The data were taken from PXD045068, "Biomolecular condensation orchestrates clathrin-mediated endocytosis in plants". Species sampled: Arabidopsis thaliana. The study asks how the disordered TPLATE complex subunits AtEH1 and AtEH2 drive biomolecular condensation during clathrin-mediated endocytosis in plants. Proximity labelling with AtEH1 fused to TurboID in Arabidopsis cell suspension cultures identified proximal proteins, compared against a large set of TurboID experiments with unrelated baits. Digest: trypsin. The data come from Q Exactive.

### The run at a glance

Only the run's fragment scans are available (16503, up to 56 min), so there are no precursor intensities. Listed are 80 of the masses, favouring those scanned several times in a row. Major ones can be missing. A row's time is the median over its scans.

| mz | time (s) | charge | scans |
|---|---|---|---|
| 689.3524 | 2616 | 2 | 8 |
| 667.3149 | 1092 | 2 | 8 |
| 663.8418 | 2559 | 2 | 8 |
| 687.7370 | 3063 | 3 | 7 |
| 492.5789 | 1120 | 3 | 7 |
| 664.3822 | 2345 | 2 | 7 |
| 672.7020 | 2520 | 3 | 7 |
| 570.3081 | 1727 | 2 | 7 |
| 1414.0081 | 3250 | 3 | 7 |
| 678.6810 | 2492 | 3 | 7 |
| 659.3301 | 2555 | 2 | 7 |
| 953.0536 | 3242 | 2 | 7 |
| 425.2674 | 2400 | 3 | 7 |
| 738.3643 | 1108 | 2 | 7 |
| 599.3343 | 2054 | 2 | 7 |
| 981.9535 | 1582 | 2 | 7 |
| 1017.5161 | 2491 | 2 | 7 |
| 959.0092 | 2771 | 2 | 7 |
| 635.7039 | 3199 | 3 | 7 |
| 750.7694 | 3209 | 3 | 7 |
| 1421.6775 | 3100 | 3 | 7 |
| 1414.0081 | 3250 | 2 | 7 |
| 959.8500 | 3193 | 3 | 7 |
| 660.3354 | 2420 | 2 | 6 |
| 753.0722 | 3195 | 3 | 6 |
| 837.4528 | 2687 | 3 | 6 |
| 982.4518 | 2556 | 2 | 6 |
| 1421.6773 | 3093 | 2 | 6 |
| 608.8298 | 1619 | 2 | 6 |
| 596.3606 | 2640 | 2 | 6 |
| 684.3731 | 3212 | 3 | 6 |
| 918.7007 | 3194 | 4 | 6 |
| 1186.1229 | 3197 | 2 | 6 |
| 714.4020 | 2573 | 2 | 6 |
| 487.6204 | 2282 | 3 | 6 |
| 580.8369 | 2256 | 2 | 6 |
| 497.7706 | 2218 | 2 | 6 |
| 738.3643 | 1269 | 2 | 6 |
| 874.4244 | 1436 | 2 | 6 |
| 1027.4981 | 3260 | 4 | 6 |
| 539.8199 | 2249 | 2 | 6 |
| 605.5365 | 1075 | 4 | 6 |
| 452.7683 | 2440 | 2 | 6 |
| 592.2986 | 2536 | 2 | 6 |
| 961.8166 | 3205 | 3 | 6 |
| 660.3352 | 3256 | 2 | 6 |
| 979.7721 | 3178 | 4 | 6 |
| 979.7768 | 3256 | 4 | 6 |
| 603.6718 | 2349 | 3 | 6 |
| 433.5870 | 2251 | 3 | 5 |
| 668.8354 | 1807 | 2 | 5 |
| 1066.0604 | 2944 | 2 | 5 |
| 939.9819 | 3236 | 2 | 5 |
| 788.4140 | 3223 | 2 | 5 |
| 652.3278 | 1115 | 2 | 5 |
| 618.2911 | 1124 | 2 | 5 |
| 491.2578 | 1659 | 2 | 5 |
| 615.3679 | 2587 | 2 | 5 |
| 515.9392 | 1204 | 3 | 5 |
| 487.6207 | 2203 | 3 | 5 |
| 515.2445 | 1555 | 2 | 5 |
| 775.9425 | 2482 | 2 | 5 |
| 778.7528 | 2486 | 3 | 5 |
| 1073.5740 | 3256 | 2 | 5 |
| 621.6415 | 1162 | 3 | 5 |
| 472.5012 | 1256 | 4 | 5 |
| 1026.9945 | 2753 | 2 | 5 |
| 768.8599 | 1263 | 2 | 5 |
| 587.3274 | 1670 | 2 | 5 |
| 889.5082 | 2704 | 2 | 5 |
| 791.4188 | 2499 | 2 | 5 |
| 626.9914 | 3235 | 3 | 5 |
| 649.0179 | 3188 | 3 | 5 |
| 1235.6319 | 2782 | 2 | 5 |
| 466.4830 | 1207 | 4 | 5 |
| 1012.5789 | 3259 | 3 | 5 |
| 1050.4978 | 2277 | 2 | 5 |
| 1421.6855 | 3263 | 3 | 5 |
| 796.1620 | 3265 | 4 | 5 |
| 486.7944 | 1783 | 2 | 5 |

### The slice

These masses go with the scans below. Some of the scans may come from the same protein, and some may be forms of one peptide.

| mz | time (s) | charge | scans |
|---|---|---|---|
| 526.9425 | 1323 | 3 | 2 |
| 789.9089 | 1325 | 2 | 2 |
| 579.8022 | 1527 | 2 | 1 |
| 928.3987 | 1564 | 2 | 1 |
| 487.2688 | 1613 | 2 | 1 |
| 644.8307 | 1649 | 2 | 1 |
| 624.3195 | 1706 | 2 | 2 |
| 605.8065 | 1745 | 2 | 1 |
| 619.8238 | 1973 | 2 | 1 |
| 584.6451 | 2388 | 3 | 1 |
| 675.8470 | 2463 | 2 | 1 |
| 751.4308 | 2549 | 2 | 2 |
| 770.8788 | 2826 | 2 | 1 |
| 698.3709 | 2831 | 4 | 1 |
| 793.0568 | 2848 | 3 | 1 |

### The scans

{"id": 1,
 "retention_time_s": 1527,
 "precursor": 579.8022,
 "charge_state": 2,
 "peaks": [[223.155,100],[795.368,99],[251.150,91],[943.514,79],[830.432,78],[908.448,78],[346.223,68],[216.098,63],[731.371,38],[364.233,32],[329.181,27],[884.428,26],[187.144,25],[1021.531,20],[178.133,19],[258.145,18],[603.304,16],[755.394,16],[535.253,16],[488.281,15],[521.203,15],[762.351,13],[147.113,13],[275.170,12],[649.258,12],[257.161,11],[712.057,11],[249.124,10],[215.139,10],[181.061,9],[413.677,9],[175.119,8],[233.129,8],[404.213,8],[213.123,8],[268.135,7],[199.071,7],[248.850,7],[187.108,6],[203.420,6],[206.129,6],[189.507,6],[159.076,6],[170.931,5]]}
Likeliest peptide: HIIPYMEQK
Reliability: 0.99
Lower-ranked matches: none
Fragment ions: 147.11 y1 | 223.16 a2 | 251.15 b2 | 257.16 y2-H2O | 258.15 y2-NH3 | 275.17 y2 | 346.22 b3-H2O | 364.23 b3 | 404.21 y3 | 521.20 int(PYME) | 535.25 y4 | 755.39 b6 | 795.37 y6 | 884.43 b7 | 908.45 y7 | 1021.53 y8
Probably mixed in: SQIVQDELAR/2 at m/z 579.81, with 175.12 y1 | 216.10 b2 | 329.18 b3 | 488.28 y4 | 603.30 y5 | 731.37 y6 | 830.43 y7 | 943.51 y8

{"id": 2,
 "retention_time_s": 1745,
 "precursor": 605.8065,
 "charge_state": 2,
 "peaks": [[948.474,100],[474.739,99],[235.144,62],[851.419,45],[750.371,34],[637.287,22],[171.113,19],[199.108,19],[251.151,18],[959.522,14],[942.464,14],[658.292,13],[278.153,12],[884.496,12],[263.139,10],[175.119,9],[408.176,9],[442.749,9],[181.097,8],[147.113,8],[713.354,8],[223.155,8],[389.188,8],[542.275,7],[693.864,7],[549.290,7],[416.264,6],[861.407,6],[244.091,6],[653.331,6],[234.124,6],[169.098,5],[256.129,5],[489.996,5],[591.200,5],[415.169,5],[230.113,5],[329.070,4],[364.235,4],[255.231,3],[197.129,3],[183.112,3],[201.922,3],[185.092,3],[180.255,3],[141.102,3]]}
Likeliest peptide: YVPTITEEMK
Reliability: 0.99
Lower-ranked matches: none
Fragment ions: 147.11 y1 | 171.11 int(PT-CO) | 181.10 int(PT-H2O) | 197.13 int(VP) | 199.11 int(PT) | 235.14 a2 | 263.14 b2 | 278.15 y2 | 389.19 y3-H2O | 474.74 y8²⁺ | 637.29 y5 | 750.37 y6 | 851.42 y7 | 948.47 y8

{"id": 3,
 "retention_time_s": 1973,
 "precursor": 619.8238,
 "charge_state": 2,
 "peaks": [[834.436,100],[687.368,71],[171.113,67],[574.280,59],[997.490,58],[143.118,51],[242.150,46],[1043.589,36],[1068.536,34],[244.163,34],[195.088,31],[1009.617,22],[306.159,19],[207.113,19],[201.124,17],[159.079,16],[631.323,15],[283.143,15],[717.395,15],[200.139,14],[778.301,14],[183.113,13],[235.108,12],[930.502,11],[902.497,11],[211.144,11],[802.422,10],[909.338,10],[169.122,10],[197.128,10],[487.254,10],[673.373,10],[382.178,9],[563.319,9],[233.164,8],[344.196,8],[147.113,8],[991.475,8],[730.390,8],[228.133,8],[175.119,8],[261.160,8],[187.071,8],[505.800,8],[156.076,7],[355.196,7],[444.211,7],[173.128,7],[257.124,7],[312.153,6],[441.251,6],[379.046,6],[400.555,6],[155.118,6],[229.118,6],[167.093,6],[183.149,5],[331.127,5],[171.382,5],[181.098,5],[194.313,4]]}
Likeliest peptide: GLAYFISDQPK
Reliability: 0.99
Lower-ranked matches: none
Fragment ions: 143.12 a2 | 147.11 y1 | 171.11 b2 | 173.13 int(IS-CO) | 183.11 int(IS-H2O) | 201.12 int(IS) | 207.11 int(AY-CO) | 233.16 int(FI-CO) | 235.11 int(AY) | 242.15 b3 | 244.16 y2 | 261.16 int(FI) | 331.13 int(SDQ) | 355.20 y3-NH3 | 382.18 int(AYF) | 444.21 int(ISDQ) | 487.25 y4 | 574.28 y5 | 687.37 y6 | 834.44 y7 | 997.49 y8 | 1068.54 y9

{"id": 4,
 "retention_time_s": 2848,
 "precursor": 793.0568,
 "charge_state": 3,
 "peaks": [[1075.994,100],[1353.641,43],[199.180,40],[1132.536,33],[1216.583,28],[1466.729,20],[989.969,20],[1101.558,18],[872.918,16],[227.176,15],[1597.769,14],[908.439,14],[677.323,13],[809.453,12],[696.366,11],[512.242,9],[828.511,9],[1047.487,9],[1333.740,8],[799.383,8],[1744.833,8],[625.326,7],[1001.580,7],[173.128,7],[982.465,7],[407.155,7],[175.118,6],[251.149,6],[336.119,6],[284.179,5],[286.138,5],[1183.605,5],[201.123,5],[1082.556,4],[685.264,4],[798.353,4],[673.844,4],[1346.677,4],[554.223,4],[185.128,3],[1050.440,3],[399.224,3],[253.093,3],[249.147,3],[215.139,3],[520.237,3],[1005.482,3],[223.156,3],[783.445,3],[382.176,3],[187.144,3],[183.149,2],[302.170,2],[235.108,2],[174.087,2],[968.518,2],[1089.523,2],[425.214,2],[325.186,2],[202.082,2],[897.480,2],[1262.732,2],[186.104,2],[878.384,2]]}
Likeliest peptide: ILGDYAFMLHDYELALSSYR
Reliability: 0.99
Lower-ranked matches: none
Fragment ions: 173.13 int(LS-CO) | 175.12 y1 | 185.13 int(LA) | 199.18 a2 | 201.12 int(LS) | 223.16 int(LH-CO) | 227.18 b2 | 235.11 int(YA) | 251.15 int(LH) | 253.09 int(HD) | 286.14 int(LGD) | 336.12 int(GDY) | 382.18 int(YAF) | 399.22 b4 | 407.16 int(GDYA) | 425.21 y3 | 512.24 y4 | 625.33 y5 | 677.32 y11²⁺ | 696.37 y6 | 799.38 y13²⁺ | 809.45 y7 | 872.92 y14²⁺ | 908.44 y15²⁺ | 989.97 y16²⁺ | 1047.49 y17²⁺ | 1075.99 y18²⁺ | 1101.56 y9 | 1132.54 y19²⁺ | 1216.58 y10 | 1353.64 y11 | 1466.73 y12 | 1597.77 y13 | 1744.83 y14

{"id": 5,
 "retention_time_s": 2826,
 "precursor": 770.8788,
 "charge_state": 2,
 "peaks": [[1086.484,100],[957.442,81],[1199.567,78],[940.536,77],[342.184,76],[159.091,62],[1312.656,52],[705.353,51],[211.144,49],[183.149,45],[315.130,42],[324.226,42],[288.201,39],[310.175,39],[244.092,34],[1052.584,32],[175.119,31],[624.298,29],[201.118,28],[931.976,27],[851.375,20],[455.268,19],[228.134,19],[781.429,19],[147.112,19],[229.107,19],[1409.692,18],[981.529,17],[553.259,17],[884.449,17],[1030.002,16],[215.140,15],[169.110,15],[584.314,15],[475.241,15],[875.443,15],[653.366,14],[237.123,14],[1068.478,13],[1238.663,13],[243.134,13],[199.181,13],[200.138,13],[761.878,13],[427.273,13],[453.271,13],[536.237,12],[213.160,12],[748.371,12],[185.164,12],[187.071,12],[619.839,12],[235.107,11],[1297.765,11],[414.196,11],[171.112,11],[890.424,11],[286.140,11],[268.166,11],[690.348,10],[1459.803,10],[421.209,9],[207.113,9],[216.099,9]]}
Likeliest peptide: MPLLEWFANEYK
Reliability: 0.99
Lower-ranked matches: none
Fragment ions: 147.11 y1 | 159.09 W immonium | 183.15 int(PL-CO) | 211.14 int(PL) | 215.14 int(LE-CO) | 216.10 int(NE-CO) | 243.13 int(LE) | 244.09 int(NE) | 310.18 y2 | 315.13 int(ANE) | 324.23 int(PLL) | 342.18 b3 | 421.21 y3-H2O | 427.27 a4 | 453.27 int(PLLE) | 455.27 b4 | 536.24 y4-NH3 | 553.26 y4 | 584.31 b5 | 624.30 y5 | 705.35 y11²⁺ | 761.88 precursor-H2O²⁺ | 957.44 y7 | 1068.48 y8-H2O | 1086.48 y8 | 1199.57 y9 | 1312.66 y10 | 1409.69 y11

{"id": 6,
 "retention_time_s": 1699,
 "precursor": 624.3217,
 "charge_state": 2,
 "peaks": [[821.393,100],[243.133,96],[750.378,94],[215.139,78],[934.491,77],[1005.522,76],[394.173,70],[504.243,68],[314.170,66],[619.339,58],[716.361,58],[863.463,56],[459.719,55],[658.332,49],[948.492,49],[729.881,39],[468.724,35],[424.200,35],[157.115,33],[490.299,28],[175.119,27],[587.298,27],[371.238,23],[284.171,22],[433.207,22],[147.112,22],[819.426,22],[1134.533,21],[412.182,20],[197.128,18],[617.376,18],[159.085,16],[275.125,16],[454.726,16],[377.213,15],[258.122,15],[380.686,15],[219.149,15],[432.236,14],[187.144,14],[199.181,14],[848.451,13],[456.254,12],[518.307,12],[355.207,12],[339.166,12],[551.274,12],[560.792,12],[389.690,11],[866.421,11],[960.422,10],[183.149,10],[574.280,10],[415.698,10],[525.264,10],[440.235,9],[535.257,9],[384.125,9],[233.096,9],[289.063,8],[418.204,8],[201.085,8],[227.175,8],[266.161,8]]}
Likeliest peptide: LEALYAMTAHK
Reliability: 0.90
Lower-ranked matches: none
Fragment ions: 147.11 y1 | 215.14 a2 | 243.13 b2 | 266.16 y2-H2O | 284.17 y2 | 314.17 b3 | 355.21 y3 | 456.25 y4 | 551.27 b10²⁺ | 587.30 y5 | 658.33 y6 | 821.39 y7 | 934.49 y8 | 1005.52 y9

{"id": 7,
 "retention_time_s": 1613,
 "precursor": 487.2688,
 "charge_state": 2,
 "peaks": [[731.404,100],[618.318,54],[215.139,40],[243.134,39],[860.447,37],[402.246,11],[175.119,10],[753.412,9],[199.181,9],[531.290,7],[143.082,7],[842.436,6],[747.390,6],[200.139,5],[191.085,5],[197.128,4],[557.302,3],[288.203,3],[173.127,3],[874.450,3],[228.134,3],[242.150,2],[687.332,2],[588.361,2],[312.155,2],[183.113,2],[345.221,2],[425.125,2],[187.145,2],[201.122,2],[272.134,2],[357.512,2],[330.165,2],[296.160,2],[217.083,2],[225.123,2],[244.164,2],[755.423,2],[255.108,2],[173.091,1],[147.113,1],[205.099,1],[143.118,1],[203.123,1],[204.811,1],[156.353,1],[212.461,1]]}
Likeliest peptide: IEISELNR
Reliability: 0.90
Lower-ranked matches: none
Fragment ions: 173.13 int(IS-CO) | 175.12 y1 | 183.11 int(IS-H2O) | 200.14 int(LN-CO) | 201.12 int(IS) | 215.14 a2 | 217.08 int(SE) | 225.12 b2-H2O | 228.13 int(LN) | 243.13 b2 | 272.13 y2-NH3 | 312.16 int(EIS-H2O) | 330.17 int(EIS) | 402.25 y3 | 531.29 y4 | 618.32 y5 | 731.40 y6 | 842.44 y7-H2O | 860.45 y7

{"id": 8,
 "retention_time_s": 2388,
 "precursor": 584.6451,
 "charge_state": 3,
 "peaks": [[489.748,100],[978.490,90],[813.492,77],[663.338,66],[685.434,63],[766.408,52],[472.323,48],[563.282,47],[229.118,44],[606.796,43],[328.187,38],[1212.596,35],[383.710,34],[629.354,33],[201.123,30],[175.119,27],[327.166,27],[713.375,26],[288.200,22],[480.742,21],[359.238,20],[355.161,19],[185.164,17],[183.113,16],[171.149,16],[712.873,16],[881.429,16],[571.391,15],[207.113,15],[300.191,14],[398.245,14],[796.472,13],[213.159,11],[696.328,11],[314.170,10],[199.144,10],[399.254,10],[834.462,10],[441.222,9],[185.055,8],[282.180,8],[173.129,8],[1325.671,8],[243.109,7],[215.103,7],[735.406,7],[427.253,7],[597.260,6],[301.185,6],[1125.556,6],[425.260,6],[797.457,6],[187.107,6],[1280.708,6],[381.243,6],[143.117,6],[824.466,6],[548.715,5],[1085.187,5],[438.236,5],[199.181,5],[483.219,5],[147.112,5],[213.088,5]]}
Likeliest peptide: LDVVISFPDHGFHLR
Reliability: 0.99
Lower-ranked matches: none
Fragment ions: 171.15 int(VV-CO) | 175.12 y1 | 185.16 int(VI-CO) | 187.11 int(DV-CO) | 199.14 int(VV) | 201.12 a2 | 213.09 int(PD) | 213.16 int(VI) | 215.10 int(DV) | 229.12 b2 | 288.20 y2 | 300.19 a3 | 314.17 int(DVV) | 328.19 b3 | 383.71 y6²⁺ | 425.26 y3 | 427.25 b4 | 441.22 y7²⁺ | 480.74 y8-H2O²⁺ | 489.75 y8²⁺ | 563.28 y9²⁺ | 606.80 y10²⁺ | 629.35 y5 | 663.34 y11²⁺ | 712.87 y12²⁺ | 713.38 y12²⁺ 13C | 766.41 y6 | 881.43 y7 | 978.49 y8 | 1125.56 y9 | 1212.60 y10 | 1325.67 y11

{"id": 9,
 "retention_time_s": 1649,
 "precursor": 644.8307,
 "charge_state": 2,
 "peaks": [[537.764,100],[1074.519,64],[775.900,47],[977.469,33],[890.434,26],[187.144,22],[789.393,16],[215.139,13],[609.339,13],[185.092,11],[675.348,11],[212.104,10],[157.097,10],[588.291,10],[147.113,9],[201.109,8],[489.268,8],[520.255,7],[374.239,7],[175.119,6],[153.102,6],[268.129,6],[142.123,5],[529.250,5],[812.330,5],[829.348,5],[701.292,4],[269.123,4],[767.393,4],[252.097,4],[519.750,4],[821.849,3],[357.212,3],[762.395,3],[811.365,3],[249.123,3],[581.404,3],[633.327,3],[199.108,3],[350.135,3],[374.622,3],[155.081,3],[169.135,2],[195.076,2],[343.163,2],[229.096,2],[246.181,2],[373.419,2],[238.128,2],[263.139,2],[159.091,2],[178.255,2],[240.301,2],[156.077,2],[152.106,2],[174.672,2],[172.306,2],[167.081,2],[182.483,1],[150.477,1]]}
Likeliest peptide: ITPSTNWDQVK
Reliability: 0.99
Lower-ranked matches: none
Fragment ions: 147.11 y1 | 157.10 int(PS-CO) | 159.09 W immonium | 167.08 int(PS-H2O) | 185.09 int(PS) | 187.14 a2 | 199.11 int(TP) | 215.14 b2 | 246.18 y2 | 343.16 int(DQV) | 357.21 y3-NH3 | 374.24 y3 | 489.27 y4 | 529.25 y9-NH3²⁺ | 537.76 y9²⁺ | 588.29 y10²⁺ | 675.35 y5 | 701.29 int(PSTNWD) | 789.39 y6 | 890.43 y7 | 977.47 y8 | 1074.52 y9

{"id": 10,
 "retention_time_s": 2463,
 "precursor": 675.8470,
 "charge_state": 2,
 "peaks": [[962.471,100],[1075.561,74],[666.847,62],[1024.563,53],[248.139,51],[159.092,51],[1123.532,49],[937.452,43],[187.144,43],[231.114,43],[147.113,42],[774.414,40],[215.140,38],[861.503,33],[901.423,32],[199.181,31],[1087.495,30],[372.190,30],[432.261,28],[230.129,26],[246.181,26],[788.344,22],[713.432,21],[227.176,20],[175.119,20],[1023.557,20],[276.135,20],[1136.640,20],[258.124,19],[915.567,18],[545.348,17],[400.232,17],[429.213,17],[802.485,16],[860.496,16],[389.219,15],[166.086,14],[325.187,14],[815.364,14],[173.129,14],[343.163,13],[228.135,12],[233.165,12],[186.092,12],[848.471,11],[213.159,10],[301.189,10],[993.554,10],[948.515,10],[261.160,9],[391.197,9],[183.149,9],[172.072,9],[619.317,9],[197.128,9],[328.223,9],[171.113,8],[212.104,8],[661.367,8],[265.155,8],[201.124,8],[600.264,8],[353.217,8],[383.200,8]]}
Likeliest peptide: QFLGMNDLWVK
Reliability: 0.99
Lower-ranked matches: none
Fragment ions: 147.11 y1 | 159.09 W immonium | 171.11 int(LG) | 233.17 int(FL-CO) | 246.18 y2 | 248.14 a2 | 258.12 b2-H2O | 261.16 int(FL) | 276.14 b2 | 343.16 int(NDL) | 372.19 b3-NH3 | 389.22 b3 | 429.21 b4-NH3 | 432.26 y3 | 545.35 y4 | 666.85 precursor-H2O²⁺ | 774.41 y6 | 788.34 b7-H2O | 901.42 b8-H2O | 962.47 y8 | 1075.56 y9 | 1087.50 b9-H2O

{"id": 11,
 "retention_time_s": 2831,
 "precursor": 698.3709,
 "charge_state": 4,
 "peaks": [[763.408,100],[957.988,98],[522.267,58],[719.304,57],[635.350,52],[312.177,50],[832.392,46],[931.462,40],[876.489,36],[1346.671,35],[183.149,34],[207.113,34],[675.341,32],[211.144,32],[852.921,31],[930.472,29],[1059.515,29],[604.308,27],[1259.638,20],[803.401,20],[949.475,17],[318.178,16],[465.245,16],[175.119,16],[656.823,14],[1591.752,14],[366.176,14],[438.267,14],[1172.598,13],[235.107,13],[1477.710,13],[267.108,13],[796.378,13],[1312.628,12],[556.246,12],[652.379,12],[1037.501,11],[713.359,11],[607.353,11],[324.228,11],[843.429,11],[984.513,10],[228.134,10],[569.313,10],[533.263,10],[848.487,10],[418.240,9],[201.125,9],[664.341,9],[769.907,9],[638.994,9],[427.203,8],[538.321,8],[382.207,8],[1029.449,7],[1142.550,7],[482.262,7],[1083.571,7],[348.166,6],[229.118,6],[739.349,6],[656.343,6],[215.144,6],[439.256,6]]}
Likeliest peptide: HEVVGLQLPILNMSSLQVIYEDHR
Reliability: 0.99
Lower-ranked matches: none
Fragment ions: 175.12 y1 | 183.15 int(LP-CO) | 201.13 int(SL) | 211.14 int(LP) | 228.13 int(LN) | 229.12 int(EV) | 267.11 b2 | 312.18 y2 | 318.18 b6²⁺ | 324.23 int(LPI) | 348.17 b3-H2O | 366.18 b3 | 382.21 b7²⁺ | 427.20 y3 | 438.27 int(PILN) | 465.25 b4 | 522.27 b5 | 556.25 y4 | 569.31 int(PILNM) | 607.35 a6 | 635.35 b6 | 638.99 y16³⁺ | 656.34 int(PILNMS) | 719.30 y5 | 739.35 y12²⁺ | 763.41 b7 | 796.38 y13²⁺ | 832.39 y6 | 852.92 y14²⁺ | 876.49 b8 | 931.46 y7 | 949.48 y16-NH3²⁺ | 957.99 y16²⁺ | 1059.52 y8 | 1172.60 y9 | 1259.64 y10 | 1346.67 y11 | 1477.71 y12 | 1591.75 y13

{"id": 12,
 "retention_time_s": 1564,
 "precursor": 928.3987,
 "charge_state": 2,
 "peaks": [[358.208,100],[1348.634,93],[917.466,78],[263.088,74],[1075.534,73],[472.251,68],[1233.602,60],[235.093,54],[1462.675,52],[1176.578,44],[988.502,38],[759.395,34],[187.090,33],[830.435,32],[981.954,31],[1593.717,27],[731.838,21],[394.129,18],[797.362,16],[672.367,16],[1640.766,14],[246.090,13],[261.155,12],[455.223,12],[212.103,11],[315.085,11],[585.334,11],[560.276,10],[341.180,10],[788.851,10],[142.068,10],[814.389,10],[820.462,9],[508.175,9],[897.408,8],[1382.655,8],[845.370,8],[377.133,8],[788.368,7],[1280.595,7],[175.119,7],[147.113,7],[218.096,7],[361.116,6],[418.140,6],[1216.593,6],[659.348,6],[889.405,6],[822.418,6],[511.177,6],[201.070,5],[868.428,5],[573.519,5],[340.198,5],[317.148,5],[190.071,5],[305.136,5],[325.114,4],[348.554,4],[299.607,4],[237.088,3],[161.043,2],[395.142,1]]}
Likeliest peptide: MMMNN[Deamidated]GTSASASSINPNK
Reliability: 0.99
Lower-ranked matches: none
Fragment ions: 147.11 y1 | 212.10 int(NP) | 218.10 int(MN-CO) | 235.09 a2 | 246.09 int(MN) | 261.16 y2 | 263.09 b2 | 317.15 int(GTSA) | 340.20 y3-H2O | 341.18 y3-NH3 | 358.21 y3 | 361.12 int(MNN[Deamidated]) | 377.13 int(MMN) | 394.13 b3 | 418.14 int(MNN[Deamidated]G) | 455.22 y4-NH3 | 472.25 y4 | 508.18 b4 | 585.33 y5 | 672.37 y6 | 731.84 y15²⁺ | 759.40 y7 | 788.85 y16-NH3²⁺ | 797.36 y16²⁺ | 830.44 y8 | 917.47 y9 | 988.50 y10 | 1075.53 y11 | 1176.58 y12 | 1233.60 y13 | 1348.63 y14 | 1462.68 y15 | 1593.72 y16

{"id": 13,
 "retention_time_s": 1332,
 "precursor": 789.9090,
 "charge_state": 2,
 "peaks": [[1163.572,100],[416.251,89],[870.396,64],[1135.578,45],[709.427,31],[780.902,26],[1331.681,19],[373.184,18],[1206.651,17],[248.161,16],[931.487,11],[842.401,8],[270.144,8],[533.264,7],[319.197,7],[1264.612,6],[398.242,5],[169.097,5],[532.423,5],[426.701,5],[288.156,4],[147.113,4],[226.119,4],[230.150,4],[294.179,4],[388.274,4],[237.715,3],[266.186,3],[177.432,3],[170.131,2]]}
Likeliest peptide: RSEPPSSEPPVPATK
Reliability: 0.90
Lower-ranked matches: none
Fragment ions: 147.11 y1 | 169.10 int(PA) | 230.15 y2-H2O | 248.16 y2 | 270.14 int(PAT) | 319.20 y3 | 373.18 b3 | 398.24 y4-H2O | 416.25 y4 | 426.70 b8-H2O²⁺ | 709.43 y7 | 780.90 precursor-H2O²⁺ | 842.40 a8 | 870.40 b8 | 1135.58 a11 | 1163.57 b11 | 1206.65 y12

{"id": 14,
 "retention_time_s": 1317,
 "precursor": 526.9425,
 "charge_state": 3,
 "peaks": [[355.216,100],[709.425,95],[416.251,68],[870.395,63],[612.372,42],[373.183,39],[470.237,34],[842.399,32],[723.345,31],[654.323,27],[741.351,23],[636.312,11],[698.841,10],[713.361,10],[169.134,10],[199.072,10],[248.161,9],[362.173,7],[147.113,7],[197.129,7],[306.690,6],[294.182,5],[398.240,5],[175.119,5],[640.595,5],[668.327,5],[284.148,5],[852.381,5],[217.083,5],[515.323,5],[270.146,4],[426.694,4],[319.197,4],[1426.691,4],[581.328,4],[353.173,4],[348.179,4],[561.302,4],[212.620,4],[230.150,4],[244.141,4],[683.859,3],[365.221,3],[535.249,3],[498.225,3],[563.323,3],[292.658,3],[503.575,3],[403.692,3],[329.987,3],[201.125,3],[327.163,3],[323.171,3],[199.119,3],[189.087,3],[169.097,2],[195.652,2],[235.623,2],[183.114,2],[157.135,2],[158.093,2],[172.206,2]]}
The same neutral mass as scan 13, in a different charge state and at about the same time. Shared peaks include that scan's b3, b8, y1, y2, y3, y4 and y7.
Likeliest peptide: RSEPPSSEPPVPATK
Reliability: 0.99
Lower-ranked matches: none
Fragment ions: 147.11 y1 | 169.10 int(PA) | 169.13 int(PV-CO) | 189.09 int(SE-CO) | 197.13 int(PV) | 199.07 int(SE-H2O) | 217.08 int(SE) | 230.15 y2-H2O | 235.62 b4²⁺ | 244.14 b2 | 248.16 y2 | 270.15 int(PAT) | 284.15 b5²⁺ | 294.18 int(PPV) | 306.69 y6²⁺ | 319.20 y3 | 355.22 y7²⁺ | 362.17 b7-H2O²⁺ | 365.22 int(PVPA) | 373.18 b3 | 398.24 y4-H2O | 416.25 y4 | 426.69 b8-H2O²⁺ | 470.24 b4 | 515.32 y5 | 563.32 int(PPVPAT) | 612.37 y6 | 636.31 b6-H2O | 654.32 b6 | 709.43 y7 | 713.36 a7 | 723.35 b7-H2O | 741.35 b7 | 842.40 a8 | 852.38 b8-H2O | 870.40 b8

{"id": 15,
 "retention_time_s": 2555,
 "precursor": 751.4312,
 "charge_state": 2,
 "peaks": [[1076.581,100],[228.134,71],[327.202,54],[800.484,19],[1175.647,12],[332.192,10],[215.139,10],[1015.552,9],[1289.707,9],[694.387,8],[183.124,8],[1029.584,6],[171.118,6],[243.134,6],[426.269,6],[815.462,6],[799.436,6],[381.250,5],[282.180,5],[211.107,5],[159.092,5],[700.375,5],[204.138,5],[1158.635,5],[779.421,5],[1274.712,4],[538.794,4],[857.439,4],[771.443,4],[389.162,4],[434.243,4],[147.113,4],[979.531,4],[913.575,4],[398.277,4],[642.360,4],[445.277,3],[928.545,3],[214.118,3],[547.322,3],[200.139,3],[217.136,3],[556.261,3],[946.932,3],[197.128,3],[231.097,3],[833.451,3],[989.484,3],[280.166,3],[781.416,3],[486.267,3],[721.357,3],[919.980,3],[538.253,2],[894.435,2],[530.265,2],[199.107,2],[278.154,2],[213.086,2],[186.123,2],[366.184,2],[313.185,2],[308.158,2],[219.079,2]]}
Likeliest peptide: LNVVPTVTMLGVMK
Reliability: 0.90
Lower-ranked matches: none
Fragment ions: 147.11 y1 | 186.12 int(NV-CO) | 197.13 int(VP) | 199.11 int(PT) | 200.14 a2 | 211.11 b2-NH3 | 214.12 int(NV) | 228.13 b2 | 278.15 y2 | 313.19 int(NVV) | 327.20 b3 | 398.28 a4 | 426.27 b4 | 434.24 y4 | 530.27 int(PTVTM) | 538.79 y10²⁺ | 547.32 y5 | 779.42 y7 | 979.53 y9 | 1076.58 y10 | 1158.64 y11-NH3 | 1175.65 y11 | 1274.71 y12

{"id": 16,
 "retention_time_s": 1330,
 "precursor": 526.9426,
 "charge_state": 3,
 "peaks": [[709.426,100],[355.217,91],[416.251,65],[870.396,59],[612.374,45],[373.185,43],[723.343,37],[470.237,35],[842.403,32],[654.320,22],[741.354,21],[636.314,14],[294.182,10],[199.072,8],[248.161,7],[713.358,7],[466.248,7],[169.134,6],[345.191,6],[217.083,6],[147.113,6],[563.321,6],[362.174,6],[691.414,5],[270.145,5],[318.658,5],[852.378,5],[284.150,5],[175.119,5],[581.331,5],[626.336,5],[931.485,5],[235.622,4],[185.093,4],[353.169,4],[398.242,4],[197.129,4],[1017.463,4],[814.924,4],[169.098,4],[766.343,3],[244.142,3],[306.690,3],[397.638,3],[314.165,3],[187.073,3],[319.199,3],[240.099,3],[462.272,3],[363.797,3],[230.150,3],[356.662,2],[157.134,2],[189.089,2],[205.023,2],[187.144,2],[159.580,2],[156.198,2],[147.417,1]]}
Same precursor as scan 14 and at about the same time. Shared peaks include scan 14's y1, y2, y3, y4, y6, y6²⁺, y7 and y7²⁺.
Likeliest peptide: RSEPPSSEPPVPATK
Reliability: 0.99
Lower-ranked matches: none
Fragment ions: 147.11 y1 | 169.10 int(PA) | 169.13 int(PV-CO) | 185.09 int(PS) | 189.09 int(SE-CO) | 197.13 int(PV) | 199.07 int(SE-H2O) | 217.08 int(SE) | 230.15 y2-H2O | 235.62 b4²⁺ | 244.14 b2 | 248.16 y2 | 270.15 int(PAT) | 284.15 b5²⁺ | 294.18 int(PPV) | 306.69 y6²⁺ | 318.66 b6-H2O²⁺ | 319.20 y3 | 345.19 a3 | 355.22 y7²⁺ | 362.17 b7-H2O²⁺ | 373.19 b3 | 398.24 y4-H2O | 416.25 y4 | 462.27 int(PPVPA) | 470.24 b4 | 563.32 int(PPVPAT) | 612.37 y6 | 636.31 b6-H2O | 654.32 b6 | 691.41 y7-H2O | 709.43 y7 | 713.36 a7 | 723.34 b7-H2O | 741.35 b7 | 842.40 a8 | 870.40 b8

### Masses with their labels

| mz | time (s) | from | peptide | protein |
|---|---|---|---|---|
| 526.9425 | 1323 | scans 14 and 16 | RSEPPSSEPPVPATK | At5g47430 |
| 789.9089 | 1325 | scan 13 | RSEPPSSEPPVPATK | At5g47430 |
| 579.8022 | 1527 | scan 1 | HIIPYMEQK | TRAPPC8 |
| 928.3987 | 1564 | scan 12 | MMMNN[Deamidated]GTSASASSINPNK | At5g47430 |
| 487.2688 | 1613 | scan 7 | IEISELNR | - |
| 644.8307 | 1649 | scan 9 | ITPSTNWDQVK | At3g51130 |
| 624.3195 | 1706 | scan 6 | LEALYAMTAHK | TIF3A1 |
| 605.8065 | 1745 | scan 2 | YVPTITEEMK | TRAPPC8 |
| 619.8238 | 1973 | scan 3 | GLAYFISDQPK | TRAPPC8 |
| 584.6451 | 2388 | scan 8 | LDVVISFPDHGFHLR | At3g51130 |
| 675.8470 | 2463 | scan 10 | QFLGMNDLWVK | TS1 |
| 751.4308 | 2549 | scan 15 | LNVVPTVTMLGVMK | VHA-D |
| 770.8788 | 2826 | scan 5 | MPLLEWFANEYK | ERF1-2 (or a close relative) |
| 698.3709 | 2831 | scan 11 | HEVVGLQLPILNMSSLQVIYEDHR | TRAPPC8 |
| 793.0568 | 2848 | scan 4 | ILGDYAFMLHDYELALSSYR | TRAPPC8 |

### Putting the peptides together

- Scans 1, 2, 3, 4 and 11: 5 peptides of Tetratricopeptide repeat (TPR)-like superfamily protein (TRAPPC8, F4KCR0). These scans cover residues 278-286, 337-356, 379-389, 566-589 and 1172-1181 of its 1272 residues.
- Scans 8 and 9: 2 peptides of PHAF1 protein At3g51130 (At3g51130, Q9SD33). These scans cover residues 76-90 and 350-360 of its 410 residues.
- Scans 12, 13, 14 and 16: 2 peptides of E3 ubiquitin ligase PQT3-like (At5g47430, B9DFV2). These scans cover residues 647-664 and 764-778 of its 892 residues.